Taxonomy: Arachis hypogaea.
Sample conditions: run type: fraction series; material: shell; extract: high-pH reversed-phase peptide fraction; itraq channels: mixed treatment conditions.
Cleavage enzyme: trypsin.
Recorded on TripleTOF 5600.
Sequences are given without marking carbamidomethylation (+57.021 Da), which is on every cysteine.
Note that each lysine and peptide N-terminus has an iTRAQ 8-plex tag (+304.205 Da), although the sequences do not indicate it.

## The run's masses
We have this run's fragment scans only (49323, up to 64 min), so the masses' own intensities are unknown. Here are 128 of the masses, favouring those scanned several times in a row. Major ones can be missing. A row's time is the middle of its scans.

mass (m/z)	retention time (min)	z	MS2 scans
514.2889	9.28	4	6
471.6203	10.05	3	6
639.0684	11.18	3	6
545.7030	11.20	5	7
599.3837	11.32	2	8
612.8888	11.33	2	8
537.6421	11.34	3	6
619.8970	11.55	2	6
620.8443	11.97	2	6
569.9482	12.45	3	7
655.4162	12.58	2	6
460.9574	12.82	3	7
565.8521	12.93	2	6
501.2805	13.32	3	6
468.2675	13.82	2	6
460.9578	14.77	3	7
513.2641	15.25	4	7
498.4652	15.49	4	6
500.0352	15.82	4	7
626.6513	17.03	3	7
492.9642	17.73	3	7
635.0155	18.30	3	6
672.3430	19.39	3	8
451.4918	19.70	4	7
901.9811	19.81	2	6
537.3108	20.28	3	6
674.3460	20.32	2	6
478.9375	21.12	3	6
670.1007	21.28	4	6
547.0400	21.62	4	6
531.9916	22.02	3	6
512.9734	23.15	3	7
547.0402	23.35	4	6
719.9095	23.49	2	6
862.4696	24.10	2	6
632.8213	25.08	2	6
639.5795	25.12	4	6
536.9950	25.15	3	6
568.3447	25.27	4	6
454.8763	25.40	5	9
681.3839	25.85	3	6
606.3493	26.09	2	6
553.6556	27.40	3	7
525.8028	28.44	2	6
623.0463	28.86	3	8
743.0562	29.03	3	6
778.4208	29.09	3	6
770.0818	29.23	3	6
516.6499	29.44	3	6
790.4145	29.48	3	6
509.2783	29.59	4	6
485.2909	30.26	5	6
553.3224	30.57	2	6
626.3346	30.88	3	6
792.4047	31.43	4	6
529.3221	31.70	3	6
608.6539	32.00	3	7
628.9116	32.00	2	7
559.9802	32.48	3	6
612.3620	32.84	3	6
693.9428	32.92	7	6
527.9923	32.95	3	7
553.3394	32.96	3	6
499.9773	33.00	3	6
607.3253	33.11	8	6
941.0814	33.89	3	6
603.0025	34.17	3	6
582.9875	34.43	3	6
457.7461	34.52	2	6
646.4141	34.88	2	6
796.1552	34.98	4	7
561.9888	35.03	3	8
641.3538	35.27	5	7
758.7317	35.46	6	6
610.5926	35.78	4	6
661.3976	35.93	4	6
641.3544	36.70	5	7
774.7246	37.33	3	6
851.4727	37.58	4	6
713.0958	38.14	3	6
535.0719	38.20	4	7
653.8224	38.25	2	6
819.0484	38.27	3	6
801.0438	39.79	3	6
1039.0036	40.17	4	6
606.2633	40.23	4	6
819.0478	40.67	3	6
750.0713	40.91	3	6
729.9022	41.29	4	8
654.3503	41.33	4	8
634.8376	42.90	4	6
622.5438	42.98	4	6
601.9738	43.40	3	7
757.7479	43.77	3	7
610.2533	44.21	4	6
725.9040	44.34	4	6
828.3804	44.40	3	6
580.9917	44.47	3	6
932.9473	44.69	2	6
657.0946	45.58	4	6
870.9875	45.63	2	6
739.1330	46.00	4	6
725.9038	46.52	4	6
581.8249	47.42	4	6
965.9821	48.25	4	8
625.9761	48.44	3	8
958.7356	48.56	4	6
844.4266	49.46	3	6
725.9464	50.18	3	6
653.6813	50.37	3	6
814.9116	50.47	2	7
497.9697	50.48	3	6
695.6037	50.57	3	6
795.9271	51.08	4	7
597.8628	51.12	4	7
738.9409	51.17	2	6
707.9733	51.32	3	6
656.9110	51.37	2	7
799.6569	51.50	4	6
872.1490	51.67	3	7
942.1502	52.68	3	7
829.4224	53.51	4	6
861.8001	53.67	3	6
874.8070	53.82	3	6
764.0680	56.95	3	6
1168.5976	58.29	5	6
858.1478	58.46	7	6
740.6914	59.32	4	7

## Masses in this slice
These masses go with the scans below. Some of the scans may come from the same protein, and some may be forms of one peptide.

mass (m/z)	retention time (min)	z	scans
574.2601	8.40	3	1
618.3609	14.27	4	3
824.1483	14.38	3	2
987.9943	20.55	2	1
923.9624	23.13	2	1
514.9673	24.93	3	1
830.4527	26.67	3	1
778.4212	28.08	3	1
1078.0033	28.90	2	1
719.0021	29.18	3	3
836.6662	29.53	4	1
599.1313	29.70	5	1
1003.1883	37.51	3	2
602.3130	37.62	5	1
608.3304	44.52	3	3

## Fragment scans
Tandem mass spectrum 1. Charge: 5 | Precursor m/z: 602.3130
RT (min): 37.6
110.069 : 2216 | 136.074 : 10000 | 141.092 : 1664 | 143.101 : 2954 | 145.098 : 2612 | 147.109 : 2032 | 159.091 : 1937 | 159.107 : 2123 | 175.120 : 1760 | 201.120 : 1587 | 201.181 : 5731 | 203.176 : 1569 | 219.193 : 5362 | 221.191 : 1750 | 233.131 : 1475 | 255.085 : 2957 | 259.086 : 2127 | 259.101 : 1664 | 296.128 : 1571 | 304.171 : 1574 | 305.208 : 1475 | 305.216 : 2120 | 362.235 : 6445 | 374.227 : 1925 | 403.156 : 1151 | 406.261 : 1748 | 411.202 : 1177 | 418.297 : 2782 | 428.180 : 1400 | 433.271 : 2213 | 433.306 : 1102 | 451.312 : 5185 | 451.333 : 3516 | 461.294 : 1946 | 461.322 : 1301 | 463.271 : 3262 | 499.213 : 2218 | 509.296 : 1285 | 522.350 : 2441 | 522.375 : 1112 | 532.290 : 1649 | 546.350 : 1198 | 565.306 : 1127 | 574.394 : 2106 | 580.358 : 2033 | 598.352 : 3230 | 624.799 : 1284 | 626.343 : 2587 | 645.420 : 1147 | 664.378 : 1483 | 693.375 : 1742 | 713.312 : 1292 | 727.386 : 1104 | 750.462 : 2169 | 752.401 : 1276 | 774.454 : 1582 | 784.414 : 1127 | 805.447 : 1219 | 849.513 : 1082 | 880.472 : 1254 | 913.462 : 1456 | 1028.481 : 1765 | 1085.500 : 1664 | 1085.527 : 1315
Suggested sequence: TGYTGEDGFEISVPSENAVDLAK [fairly confident]
What each peak is: {"imm(Y)": 136.074, "y1": 451.312, "a3": 598.352, "b3": 626.343, "y2": 522.350, "int. PSENA": 499.213, "y4": 750.462, "b7": 1028.481, "b1": 406.261, "b8": 1085.500, "b6": 913.462, "y7-NH3++": 509.296, "b5": 784.414, "b4": 727.386, "y1-H2O": 433.306}

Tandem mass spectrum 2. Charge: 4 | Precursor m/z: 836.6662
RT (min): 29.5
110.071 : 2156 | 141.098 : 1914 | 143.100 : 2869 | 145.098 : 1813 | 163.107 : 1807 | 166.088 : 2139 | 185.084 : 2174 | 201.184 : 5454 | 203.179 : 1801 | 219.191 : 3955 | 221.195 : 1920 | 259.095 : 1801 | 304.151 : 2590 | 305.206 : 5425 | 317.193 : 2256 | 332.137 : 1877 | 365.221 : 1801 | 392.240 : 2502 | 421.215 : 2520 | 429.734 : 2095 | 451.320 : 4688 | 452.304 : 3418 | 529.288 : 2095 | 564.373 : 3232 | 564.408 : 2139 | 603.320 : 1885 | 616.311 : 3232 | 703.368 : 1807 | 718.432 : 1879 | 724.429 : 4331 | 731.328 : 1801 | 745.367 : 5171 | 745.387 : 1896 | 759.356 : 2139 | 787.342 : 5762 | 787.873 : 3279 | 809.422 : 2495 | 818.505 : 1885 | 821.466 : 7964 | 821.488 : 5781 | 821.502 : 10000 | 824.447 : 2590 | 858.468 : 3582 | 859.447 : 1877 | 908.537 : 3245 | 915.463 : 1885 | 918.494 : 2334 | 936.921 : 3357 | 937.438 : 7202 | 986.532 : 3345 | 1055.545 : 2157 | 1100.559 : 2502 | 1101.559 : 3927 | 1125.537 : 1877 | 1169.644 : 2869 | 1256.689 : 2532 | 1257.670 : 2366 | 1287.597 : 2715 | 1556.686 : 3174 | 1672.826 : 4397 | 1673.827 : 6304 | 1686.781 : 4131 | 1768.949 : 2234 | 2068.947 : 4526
Suggested sequence: SHSEIQDEGGN(deam)NIGEITSGGFSPCLK picked at isotope +1 [tentative] / SHSEIQDEGGNN(deam)IGEITSGGFSPCLK picked at isotope +1 [doubtful] / SHSEIQDEGGN(deam)N(deam)IGEITSGGFSPCLK [doubtful]
What each peak is under the best match: {"y4": 821.488, "b12++": 787.342, "y1": 451.320, "b17-H2O": 2068.947, "y3": 724.429, "b13": 1686.781, "b7": 1101.559, "b5": 858.468, "b15++": 936.921, "b6": 986.532, "b12-NH3": 1556.686, "y8": 1169.644, "b9": 1287.597, "b1": 392.240, "imm(H)": 110.071, "y2": 564.408, "b5++": 429.734, "b4": 745.387}

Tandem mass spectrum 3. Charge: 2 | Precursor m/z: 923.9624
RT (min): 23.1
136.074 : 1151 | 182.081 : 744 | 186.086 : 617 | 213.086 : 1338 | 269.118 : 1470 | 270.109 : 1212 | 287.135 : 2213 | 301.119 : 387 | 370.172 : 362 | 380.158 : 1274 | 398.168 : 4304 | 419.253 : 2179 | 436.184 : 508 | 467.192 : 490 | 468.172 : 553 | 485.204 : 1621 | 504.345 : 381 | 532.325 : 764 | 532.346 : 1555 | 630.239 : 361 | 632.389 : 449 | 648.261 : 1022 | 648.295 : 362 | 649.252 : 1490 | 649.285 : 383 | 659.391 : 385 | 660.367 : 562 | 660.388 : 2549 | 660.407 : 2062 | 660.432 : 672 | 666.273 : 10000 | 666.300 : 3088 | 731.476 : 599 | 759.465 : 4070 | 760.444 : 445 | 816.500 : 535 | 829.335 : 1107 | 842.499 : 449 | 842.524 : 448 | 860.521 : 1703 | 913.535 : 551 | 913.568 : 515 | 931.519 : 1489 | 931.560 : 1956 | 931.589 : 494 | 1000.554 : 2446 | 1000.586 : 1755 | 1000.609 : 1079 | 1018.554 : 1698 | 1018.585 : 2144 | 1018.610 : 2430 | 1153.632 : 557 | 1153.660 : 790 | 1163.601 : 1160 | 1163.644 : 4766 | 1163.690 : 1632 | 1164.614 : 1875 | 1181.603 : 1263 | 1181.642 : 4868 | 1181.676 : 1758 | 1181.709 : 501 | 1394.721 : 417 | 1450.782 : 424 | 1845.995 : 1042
Suggested sequence: NLQVTASYPDGQSY [confident]
What each peak is: {"y6": 666.273, "b8": 1181.642, "b8-H2O": 1163.644, "int. PDGQ": 398.168, "b4": 759.465, "b1": 419.253, "b7": 1018.585, "b3": 660.407, "b6": 931.560, "b8-NH3": 1164.614, "b7-H2O": 1000.586, "b5": 860.521, "b2": 532.346, "y6-NH3": 649.252, "y2": 269.118, "int. PD": 213.086, "int. PDG": 270.109, "imm(Y)": 136.074, "y7": 829.335, "y6-H2O": 648.261, "a8": 1153.660, "y1": 182.081, "int. GQ": 186.086, "a4": 731.476, "b6-H2O": 913.535, "y4-H2O": 436.184, "b5-H2O": 842.499, "a2": 504.345}

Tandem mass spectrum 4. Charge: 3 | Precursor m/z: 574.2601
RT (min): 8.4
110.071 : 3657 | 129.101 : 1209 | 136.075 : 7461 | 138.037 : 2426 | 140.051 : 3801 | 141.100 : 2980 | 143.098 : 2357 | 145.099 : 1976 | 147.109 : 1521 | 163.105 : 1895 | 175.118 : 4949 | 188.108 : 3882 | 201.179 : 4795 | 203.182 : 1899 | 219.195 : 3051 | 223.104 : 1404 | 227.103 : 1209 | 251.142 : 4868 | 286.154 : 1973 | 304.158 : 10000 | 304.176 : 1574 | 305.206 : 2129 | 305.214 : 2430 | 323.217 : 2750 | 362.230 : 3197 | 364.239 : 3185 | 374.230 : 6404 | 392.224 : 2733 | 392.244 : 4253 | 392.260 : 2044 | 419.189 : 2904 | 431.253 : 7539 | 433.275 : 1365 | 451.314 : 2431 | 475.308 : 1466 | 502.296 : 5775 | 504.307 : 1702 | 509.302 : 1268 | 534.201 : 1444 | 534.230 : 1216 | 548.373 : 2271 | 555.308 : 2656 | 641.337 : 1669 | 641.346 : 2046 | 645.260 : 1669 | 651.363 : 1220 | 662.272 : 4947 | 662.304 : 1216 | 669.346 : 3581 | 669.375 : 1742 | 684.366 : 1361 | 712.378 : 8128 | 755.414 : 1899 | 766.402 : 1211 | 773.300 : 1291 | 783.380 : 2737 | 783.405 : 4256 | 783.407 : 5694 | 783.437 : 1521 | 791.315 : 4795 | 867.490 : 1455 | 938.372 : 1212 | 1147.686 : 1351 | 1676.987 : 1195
Suggested sequence: SYNNFEQDDER [confident]
What each peak is: {"y2": 304.158, "imm(Y)": 136.075, "y1": 175.118, "y5": 662.272, "y6": 791.315, "b4": 783.405, "b1": 392.244, "b3": 669.346, "y3": 419.189, "b2": 555.308, "cleaved tag": 305.214, "a3": 641.346, "y2-H2O": 286.154, "y5-NH3": 645.260, "y6-H2O": 773.300, "y7": 938.372}

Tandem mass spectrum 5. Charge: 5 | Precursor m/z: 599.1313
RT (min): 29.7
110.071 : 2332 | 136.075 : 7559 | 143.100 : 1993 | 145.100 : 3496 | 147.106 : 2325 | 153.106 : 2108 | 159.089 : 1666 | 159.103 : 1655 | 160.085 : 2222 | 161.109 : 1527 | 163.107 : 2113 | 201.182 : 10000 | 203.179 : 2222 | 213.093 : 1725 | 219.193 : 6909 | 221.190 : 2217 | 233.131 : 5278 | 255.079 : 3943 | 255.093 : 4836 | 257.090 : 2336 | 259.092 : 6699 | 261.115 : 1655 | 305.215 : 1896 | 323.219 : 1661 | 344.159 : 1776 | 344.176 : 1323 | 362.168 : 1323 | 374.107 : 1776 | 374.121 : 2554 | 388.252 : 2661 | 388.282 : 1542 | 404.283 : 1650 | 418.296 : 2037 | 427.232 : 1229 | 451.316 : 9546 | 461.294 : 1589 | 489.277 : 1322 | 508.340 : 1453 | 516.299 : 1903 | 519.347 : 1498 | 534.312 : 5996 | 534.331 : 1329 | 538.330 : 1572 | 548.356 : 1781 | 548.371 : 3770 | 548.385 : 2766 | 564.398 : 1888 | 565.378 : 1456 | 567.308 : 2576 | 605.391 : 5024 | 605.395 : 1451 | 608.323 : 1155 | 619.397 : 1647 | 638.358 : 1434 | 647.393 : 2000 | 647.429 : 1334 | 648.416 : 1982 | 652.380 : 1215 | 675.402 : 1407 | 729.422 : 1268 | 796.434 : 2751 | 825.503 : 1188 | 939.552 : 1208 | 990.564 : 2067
Suggested sequence: TQLPYTYYSLPYCKPGK [fairly confident]
What each peak is: {"y1": 451.316, "imm(Y)": 136.075, "b2": 534.312, "y3": 605.391, "b6-H2O": 990.564, "b3": 647.393, "b2-H2O": 516.299, "int. PYT-H2O": 344.159, "a3": 619.397, "y4++": 519.347, "y2": 508.340, "int. PYT": 362.168, "y7++": 729.422}

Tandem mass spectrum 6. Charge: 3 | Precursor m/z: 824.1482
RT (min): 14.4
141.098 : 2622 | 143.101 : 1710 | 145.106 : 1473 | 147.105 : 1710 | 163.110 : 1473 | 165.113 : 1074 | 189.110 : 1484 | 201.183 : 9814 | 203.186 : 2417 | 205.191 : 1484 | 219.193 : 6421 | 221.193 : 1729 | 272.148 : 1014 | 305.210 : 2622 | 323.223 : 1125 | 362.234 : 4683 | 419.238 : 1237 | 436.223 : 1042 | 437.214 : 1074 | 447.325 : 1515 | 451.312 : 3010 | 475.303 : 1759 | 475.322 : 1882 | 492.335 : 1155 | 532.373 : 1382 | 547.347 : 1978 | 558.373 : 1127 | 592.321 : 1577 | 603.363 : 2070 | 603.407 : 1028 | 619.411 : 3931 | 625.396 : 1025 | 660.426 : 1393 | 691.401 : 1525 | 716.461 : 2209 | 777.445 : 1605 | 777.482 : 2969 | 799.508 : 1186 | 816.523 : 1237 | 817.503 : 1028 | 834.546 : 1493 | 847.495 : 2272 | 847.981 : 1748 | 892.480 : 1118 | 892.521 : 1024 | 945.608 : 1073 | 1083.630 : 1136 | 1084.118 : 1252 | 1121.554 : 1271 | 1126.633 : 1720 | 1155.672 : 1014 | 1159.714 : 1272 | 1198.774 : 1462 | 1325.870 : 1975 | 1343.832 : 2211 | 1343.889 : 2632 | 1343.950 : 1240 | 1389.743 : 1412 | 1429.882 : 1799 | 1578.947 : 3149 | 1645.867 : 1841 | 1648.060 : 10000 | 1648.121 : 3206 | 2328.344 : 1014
Suggested sequence: GIQLTKVDDN(deam)GTPAK [fairly confident] / GIQLTKVDDNGTPAK picked at isotope +1 [doubtful]
What each peak is under the best match: {"b1": 362.234, "y3": 619.411, "b9": 1578.947, "y1": 451.312, "y5": 777.482, "b10++": 847.495, "b4": 716.461, "b2": 475.322, "a2": 447.325, "b5-H2O": 799.508, "b5": 817.503, "b6++": 625.396, "y6": 892.521}

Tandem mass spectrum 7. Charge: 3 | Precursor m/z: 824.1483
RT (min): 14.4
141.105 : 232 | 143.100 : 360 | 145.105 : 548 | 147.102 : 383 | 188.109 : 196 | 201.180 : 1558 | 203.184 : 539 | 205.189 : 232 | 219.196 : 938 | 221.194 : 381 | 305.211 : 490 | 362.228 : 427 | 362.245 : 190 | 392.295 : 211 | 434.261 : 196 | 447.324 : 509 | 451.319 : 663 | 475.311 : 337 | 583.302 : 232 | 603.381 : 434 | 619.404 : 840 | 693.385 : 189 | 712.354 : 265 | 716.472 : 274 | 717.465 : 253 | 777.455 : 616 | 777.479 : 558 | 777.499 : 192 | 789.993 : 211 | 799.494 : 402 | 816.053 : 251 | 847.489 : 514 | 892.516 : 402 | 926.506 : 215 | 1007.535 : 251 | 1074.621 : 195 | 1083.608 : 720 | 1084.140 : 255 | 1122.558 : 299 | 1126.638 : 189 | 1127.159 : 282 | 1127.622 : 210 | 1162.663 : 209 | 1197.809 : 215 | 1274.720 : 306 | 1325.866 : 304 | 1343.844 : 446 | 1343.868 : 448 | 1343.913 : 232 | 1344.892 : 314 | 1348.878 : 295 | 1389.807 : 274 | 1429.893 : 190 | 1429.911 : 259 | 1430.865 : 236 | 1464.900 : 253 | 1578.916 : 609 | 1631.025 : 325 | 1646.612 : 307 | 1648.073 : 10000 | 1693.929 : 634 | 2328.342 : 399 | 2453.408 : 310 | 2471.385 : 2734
Same precursor as scan 6 and at about the same time. The peaks in common include that scan's b2, b4, b9, b10++, y1, y3, y5 and y6.
Suggested sequence: GIQLTKVDDN(deam)GTPAK [confident]
What each peak is: {"y3": 619.404, "y1": 451.319, "b10": 1693.929, "b9": 1578.916, "y5": 777.479, "b10++": 847.489, "a2": 447.324, "cleaved tag": 305.211, "b3": 603.381, "b1": 362.228, "b5-H2O": 799.494, "y6": 892.516, "b2": 475.311, "y8": 1122.558, "b7": 1348.878, "b4": 716.472, "y7": 1007.535, "b12++": 926.506}

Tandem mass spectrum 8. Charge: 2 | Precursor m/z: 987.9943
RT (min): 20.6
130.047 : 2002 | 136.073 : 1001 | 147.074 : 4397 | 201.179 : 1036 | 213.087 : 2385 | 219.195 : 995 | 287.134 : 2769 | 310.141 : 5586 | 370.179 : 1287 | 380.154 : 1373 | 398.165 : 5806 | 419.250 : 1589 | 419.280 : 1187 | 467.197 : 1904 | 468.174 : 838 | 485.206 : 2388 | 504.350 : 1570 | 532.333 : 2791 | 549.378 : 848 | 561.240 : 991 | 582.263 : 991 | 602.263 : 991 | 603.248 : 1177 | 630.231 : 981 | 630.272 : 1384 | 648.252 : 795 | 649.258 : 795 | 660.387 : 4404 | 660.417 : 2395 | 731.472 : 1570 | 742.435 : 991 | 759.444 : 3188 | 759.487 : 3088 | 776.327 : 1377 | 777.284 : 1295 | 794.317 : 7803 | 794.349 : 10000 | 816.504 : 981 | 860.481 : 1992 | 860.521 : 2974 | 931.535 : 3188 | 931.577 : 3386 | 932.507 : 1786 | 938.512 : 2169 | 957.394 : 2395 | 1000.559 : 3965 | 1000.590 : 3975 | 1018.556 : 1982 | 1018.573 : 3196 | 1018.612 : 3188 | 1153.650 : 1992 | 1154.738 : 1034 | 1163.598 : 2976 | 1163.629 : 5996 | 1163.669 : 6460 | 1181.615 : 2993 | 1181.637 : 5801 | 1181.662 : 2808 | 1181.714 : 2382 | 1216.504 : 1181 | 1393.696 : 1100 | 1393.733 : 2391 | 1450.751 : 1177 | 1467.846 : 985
Against scan 3, the neutral mass is about 128.06 Da heavier. Shared peaks include that scan's b1, b2, b5, b7 and b8. Shifted by that mass: scan 3's y1 to 310.141 (y2 here), y7 to 957.394 (y8 here).
Suggested sequence: NLQVTASYPDGQSYQ [confident]
What each peak is: {"y7": 794.317, "b8-H2O": 1163.629, "int. PDGQ": 398.165, "b8": 1181.637, "y2": 310.141, "b3": 660.387, "y1": 147.074, "b7-H2O": 1000.559, "b7": 1018.573, "b6": 931.535, "b5": 860.521, "b2": 532.333, "y8": 957.394, "b10": 1393.733, "y1-NH3": 130.047, "b1": 419.250, "a2": 504.350, "y7-H2O": 776.327, "y7-NH3": 777.284, "y11": 1216.504, "b11": 1450.751, "imm(Y)": 136.073, "y5": 582.263, "b4-NH3": 742.435, "int. PDGQSY": 648.252}

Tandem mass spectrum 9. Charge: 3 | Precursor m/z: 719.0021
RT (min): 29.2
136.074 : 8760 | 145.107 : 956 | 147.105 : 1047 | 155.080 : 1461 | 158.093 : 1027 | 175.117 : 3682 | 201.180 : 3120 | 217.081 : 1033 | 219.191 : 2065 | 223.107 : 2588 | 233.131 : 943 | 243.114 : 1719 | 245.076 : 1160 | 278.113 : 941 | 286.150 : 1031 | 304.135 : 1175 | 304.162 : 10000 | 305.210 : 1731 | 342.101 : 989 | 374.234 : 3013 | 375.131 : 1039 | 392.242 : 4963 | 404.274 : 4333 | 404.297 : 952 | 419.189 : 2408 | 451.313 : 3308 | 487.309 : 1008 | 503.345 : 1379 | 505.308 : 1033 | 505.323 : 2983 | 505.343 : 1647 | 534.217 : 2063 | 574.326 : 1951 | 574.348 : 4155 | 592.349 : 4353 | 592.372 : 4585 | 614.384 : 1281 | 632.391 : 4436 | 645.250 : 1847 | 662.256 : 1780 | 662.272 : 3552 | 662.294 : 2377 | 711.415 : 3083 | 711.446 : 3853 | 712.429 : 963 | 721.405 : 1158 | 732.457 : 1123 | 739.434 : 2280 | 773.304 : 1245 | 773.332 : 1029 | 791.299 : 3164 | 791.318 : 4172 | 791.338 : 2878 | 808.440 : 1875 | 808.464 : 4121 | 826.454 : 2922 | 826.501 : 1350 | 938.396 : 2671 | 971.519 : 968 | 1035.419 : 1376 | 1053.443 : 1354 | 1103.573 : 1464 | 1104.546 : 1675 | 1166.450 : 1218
Against scan 4, the neutral mass is about 434.23 Da heavier. The peaks in common include scan 4's b1, y1, y2, y3, y5 and y6. Shifted by that mass: that scan's b3 to 1103.573 (b7 here).
Suggested sequence: SLSFSYNNFEQDDER [confident]
What each peak is: {"y2": 304.162, "imm(Y)": 136.074, "b1": 392.242, "b3": 592.372, "y6": 791.318, "b3-H2O": 574.348, "y1": 175.117, "y5": 662.272, "b2": 505.323, "b5": 826.454, "y7": 938.396, "y3": 419.189, "b4": 739.434, "y4": 534.217, "b5-H2O": 808.440, "y5-NH3": 645.250, "b7": 1103.573, "y8-NH3": 1035.419, "y6-H2O": 773.304, "y9": 1166.450, "int. DE": 245.076, "b4-H2O": 721.405, "int. DE-CO": 217.081, "y2-H2O": 286.150, "y1-NH3": 158.093, "b2-H2O": 487.309, "b6-H2O": 971.519, "int. YN": 278.113}

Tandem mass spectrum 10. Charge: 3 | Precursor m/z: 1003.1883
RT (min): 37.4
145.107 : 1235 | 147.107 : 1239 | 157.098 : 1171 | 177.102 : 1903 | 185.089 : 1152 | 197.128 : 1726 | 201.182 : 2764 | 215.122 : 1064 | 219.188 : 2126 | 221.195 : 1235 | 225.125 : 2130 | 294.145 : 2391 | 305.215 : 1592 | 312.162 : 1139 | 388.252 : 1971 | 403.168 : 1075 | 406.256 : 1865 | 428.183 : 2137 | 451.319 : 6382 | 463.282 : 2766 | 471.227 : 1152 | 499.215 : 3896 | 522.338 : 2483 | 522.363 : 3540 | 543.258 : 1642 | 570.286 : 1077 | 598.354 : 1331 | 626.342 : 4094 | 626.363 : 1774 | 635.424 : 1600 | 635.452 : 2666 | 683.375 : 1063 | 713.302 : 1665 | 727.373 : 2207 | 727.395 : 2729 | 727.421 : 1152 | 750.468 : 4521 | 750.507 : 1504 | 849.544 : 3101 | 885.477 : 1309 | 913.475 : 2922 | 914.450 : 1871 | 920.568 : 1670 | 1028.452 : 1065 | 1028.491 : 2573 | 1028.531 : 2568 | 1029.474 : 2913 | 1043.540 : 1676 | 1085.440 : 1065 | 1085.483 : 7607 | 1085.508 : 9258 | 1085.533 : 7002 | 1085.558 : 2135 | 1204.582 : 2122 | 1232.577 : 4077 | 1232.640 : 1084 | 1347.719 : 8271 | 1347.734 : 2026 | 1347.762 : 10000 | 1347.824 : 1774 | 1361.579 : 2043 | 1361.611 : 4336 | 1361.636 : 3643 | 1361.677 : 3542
Same neutral mass as scan 1, in a different charge state and at about the same time. The peaks in common include scan 1's b3, b4, b6, b7, b8, y1, y2 and y4.
Suggested sequence: TGYTGEDGFEISVPSENAVDLAK [confident]
What each peak is: {"b8": 1085.508, "y1": 451.319, "y4": 750.468, "b10": 1361.611, "b3": 626.342, "b9": 1232.577, "int. PSENA": 499.215, "y2": 522.363, "y5": 849.544, "b6": 913.475, "b2": 463.282, "b4": 727.395, "y3": 635.452, "b7": 1028.491, "a9": 1204.582, "y10": 1347.734, "b1": 406.256, "y6": 920.568, "cleaved tag": 305.215, "a3": 598.354}

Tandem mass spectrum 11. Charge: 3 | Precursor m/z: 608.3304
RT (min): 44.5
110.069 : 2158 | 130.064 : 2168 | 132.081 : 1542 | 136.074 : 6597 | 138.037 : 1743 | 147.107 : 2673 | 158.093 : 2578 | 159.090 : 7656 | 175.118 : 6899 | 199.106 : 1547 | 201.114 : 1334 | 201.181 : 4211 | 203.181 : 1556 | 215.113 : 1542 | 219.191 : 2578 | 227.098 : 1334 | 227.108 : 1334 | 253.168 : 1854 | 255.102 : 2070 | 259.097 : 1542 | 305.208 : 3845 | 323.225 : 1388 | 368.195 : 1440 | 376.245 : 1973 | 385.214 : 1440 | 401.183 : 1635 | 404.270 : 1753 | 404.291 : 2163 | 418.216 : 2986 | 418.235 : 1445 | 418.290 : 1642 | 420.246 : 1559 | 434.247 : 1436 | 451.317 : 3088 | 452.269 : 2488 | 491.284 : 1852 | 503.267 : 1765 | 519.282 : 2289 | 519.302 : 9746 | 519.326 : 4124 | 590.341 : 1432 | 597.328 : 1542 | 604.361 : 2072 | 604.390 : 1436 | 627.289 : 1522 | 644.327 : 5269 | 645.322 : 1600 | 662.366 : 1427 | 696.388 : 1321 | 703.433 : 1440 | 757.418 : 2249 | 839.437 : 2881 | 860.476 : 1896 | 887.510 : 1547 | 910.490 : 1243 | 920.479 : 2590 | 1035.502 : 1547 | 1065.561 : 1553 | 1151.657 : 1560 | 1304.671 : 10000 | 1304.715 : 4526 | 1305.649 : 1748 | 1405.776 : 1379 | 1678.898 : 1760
Suggested sequence: VDLRDYLPEWGR [confident]
What each peak is: {"y10": 1304.671, "b2": 519.302, "imm(W)": 159.090, "y1": 175.118, "imm(Y)": 136.074, "y5": 644.327, "y3": 418.216, "y7": 920.479, "y1-NH3": 158.093, "b5++": 452.269, "y6": 757.418, "b1": 404.291, "y8": 1035.502, "y2-NH3": 215.113, "y5-NH3": 627.289, "a3": 604.390, "b7++": 590.341, "b9": 1405.776}

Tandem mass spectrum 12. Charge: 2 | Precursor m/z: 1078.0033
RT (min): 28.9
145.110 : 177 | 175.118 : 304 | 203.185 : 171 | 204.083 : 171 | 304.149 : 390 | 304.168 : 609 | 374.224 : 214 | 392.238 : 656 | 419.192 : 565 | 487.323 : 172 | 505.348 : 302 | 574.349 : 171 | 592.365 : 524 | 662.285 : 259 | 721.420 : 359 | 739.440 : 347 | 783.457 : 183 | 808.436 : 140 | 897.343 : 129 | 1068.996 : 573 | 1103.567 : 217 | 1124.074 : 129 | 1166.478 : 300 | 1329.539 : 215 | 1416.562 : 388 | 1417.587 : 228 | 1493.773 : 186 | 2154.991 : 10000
Same neutral mass as scan 9, at another charge and at about the same time. The peaks in common include scan 9's b1, b3, b4, b7, y1, y2, y3 and y5.
Suggested sequence: SLSFSYNNFEQDDER [confident]
What each peak is: {"precursor": 2154.991, "b1": 392.238, "y2": 304.168, "precursor-H2O++": 1068.996, "y3": 419.192, "b3": 592.365, "y11": 1416.562, "b4-H2O": 721.420, "b4": 739.440, "y1": 175.118, "y9": 1166.478, "y5": 662.285, "b7": 1103.567, "y10": 1329.539, "b2-H2O": 487.323, "b3-H2O": 574.349, "b5-H2O": 808.436}

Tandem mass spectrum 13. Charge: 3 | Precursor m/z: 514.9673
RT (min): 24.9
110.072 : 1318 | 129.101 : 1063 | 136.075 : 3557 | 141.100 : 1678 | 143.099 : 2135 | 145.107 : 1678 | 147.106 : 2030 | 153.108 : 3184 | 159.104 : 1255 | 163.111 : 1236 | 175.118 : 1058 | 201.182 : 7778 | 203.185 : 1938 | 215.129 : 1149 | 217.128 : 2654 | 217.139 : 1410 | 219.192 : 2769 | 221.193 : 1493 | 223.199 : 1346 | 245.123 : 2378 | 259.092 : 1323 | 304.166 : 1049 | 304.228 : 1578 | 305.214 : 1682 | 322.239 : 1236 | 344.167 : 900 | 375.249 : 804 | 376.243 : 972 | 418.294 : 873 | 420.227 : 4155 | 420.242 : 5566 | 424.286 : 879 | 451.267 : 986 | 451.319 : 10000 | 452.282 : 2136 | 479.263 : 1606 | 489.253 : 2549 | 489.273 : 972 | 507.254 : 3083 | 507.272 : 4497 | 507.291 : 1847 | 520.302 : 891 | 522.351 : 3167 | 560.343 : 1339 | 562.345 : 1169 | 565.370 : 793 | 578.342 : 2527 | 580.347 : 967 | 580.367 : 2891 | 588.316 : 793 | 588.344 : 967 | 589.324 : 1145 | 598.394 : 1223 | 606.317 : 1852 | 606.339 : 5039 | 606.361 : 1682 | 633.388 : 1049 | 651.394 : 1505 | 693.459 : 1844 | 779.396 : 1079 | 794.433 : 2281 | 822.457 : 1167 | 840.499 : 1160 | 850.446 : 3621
Suggested sequence: DSVPFLEK [confident]
What each peak is: {"y1": 451.319, "b1": 420.242, "b3": 606.339, "b2": 507.272, "b5": 850.446, "y2": 580.367, "b2-H2O": 489.253, "a3": 578.342, "cleaved tag": 305.214, "y7++": 562.345, "y4": 840.499}

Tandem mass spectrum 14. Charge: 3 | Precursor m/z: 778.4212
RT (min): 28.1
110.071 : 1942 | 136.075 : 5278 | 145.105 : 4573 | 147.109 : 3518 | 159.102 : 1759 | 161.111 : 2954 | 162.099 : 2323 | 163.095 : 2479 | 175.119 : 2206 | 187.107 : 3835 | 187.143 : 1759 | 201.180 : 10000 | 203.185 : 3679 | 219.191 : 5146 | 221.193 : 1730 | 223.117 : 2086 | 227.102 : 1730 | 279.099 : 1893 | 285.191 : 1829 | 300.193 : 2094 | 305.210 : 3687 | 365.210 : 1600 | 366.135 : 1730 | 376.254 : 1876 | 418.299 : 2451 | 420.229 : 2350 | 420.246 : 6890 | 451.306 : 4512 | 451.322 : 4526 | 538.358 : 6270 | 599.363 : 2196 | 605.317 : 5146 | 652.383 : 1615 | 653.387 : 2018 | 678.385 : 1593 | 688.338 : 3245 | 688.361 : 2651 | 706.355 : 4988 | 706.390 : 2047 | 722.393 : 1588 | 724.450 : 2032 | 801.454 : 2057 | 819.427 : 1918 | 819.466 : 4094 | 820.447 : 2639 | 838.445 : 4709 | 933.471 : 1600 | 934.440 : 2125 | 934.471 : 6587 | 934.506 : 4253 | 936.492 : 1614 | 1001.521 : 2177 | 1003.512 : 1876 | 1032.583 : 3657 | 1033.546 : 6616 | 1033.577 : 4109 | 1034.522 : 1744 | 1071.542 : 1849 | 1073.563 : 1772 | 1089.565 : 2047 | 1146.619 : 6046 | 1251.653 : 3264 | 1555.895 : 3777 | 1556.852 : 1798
Suggested sequence: N(deam)GQTLN(deam)VLVSYDANSK [confident]
What each peak is: {"b1": 420.246, "b7": 1033.546, "b6": 934.471, "y2": 538.358, "b8": 1146.619, "imm(Y)": 136.075, "b3": 605.317, "b4": 706.355, "y5": 838.445, "y1": 451.322, "b5": 819.466, "cleaved tag": 305.210, "b4-H2O": 688.361, "y5-H2O": 820.447, "y6": 1001.521, "int. LVS": 300.193, "b5-H2O": 801.454, "y7-NH3": 1071.542, "y3": 652.383}

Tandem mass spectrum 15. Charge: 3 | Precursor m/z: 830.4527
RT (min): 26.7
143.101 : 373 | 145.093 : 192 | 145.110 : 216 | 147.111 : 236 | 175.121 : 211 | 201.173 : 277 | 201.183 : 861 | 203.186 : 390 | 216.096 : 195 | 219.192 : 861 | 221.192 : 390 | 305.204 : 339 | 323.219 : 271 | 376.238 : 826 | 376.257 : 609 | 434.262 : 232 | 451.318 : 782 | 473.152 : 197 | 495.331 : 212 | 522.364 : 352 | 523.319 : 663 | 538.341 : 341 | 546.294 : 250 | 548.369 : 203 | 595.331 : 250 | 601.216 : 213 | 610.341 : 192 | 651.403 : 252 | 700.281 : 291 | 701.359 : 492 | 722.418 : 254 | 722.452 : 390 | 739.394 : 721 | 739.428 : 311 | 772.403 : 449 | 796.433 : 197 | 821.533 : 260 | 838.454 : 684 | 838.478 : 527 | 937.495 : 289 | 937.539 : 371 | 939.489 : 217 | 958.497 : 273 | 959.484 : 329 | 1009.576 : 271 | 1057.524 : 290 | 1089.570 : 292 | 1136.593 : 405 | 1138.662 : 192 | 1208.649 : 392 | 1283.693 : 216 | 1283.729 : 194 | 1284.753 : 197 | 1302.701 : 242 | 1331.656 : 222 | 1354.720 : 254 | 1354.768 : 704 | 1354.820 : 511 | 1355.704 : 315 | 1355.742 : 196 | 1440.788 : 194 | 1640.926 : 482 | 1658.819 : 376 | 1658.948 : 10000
Suggested sequence: AFSEVAAERVLDDMSLK [doubtful] / RN(deam)GQTLN(deam)VLVSYDANSK [doubtful] / RN(deam)GQ(deam)TLNVLVSYDANSK [doubtful]
What each peak is under the best match: {"y1": 451.318, "b4": 739.394, "b5": 838.454, "b2": 523.319, "b1": 376.257, "b11++": 739.428, "a2": 495.331, "b3": 610.341}

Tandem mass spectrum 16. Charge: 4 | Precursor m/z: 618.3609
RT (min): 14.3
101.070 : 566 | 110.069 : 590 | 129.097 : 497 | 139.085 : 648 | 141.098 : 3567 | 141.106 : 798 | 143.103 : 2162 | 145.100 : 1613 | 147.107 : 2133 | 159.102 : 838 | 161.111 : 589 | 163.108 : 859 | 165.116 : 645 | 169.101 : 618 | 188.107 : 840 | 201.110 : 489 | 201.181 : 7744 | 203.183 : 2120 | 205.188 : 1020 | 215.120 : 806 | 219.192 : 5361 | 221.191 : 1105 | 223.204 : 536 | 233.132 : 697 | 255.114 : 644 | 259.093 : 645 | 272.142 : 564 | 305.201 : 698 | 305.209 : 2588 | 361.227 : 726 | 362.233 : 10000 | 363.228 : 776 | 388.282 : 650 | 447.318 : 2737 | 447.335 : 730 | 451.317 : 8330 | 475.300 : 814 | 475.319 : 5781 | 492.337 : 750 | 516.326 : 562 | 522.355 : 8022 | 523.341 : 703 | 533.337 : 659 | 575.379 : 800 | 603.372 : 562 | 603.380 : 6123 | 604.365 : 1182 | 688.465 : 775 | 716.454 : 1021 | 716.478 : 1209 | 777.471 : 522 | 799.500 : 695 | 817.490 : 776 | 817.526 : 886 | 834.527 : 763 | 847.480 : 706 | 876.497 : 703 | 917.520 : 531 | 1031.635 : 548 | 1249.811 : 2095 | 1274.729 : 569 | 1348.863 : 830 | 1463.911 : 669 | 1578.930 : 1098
The same neutral mass as scan 6, at another charge and at about the same time. Recurring here: that scan's b1, b2, b4, b9, b10++, y1 and y5.
Suggested sequence: GIQLTKVDDN(deam)GTPAK [fairly confident]
What each peak is: {"b1": 362.233, "y1": 451.317, "y2": 522.355, "b3": 603.380, "b2": 475.319, "a2": 447.318, "cleaved tag": 305.209, "b6": 1249.811, "b9": 1578.930, "b4": 716.454, "b7": 1348.863, "a3": 575.379, "a4": 688.465, "b10++": 847.480, "b5-H2O": 799.500, "b8": 1463.911, "imm(Q)": 101.070, "b12-H2O++": 917.520, "y5": 777.471}

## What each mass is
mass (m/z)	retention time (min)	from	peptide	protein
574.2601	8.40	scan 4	SYNNFEQDDER	a variant or close relative of Alpha-methyl-mannoside-specific lectin (Q70DJ5)
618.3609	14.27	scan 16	GIQLTKVDDN(deam)GTPAK	Alpha-methyl-mannoside-specific lectin (Q70DJ5)
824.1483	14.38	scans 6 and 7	GIQLTKVDDN(deam)GTPAK	Alpha-methyl-mannoside-specific lectin (Q70DJ5)
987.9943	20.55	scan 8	NLQVTASYPDGQSYQ	Alpha-methyl-mannoside-specific lectin (Q70DJ5)
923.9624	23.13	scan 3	NLQVTASYPDGQSY	Alpha-methyl-mannoside-specific lectin (Q70DJ5)
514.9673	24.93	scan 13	DSVPFLEK	Aminomethyltransferase (A0A444ZCQ0)
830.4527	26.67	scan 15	AFSEVAAERVLDDMSLK (only a guess)	-
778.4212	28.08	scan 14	N(deam)GQTLN(deam)VLVSYDANSK	Alpha-methyl-mannoside-specific lectin (Q70DJ5)
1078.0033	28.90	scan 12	SLSFSYNNFEQDDER	a variant or close relative of Alpha-methyl-mannoside-specific lectin (Q70DJ5)
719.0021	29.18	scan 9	SLSFSYNNFEQDDER	a variant or close relative of Alpha-methyl-mannoside-specific lectin (Q70DJ5)
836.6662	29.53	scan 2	SHSEIQDEGGN(deam)NIGEITSGGFSPCLK picked at isotope +1 (uncertain)	Aminomethyltransferase (A0A444ZCQ0)
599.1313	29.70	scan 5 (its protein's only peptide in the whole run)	TQLPYTYYSLPYCKPGK	Transmembrane 9 superfamily member (A0A445CWN8) (rests on one peptide)
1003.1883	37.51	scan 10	TGYTGEDGFEISVPSENAVDLAK	Aminomethyltransferase (A0A444ZCQ0)
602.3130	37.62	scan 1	TGYTGEDGFEISVPSENAVDLAK	Aminomethyltransferase (A0A444ZCQ0)
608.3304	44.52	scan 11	VDLRDYLPEWGR	Alpha-methyl-mannoside-specific lectin (Q70DJ5)

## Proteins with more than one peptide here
- Scans 1, 2, 10 and 13: 3 peptides of Aminomethyltransferase (Ahy_B04g069470, A0A444ZCQ0). These scans cover residues 95-102, 225-247 and 336-361 of its 407 residues.
- Scans 3, 4, 6, 7, 8, 9, 11, 12, 14 and 16: 7 peptides of Alpha-methyl-mannoside-specific lectin (Q70DJ5) or of its close relatives.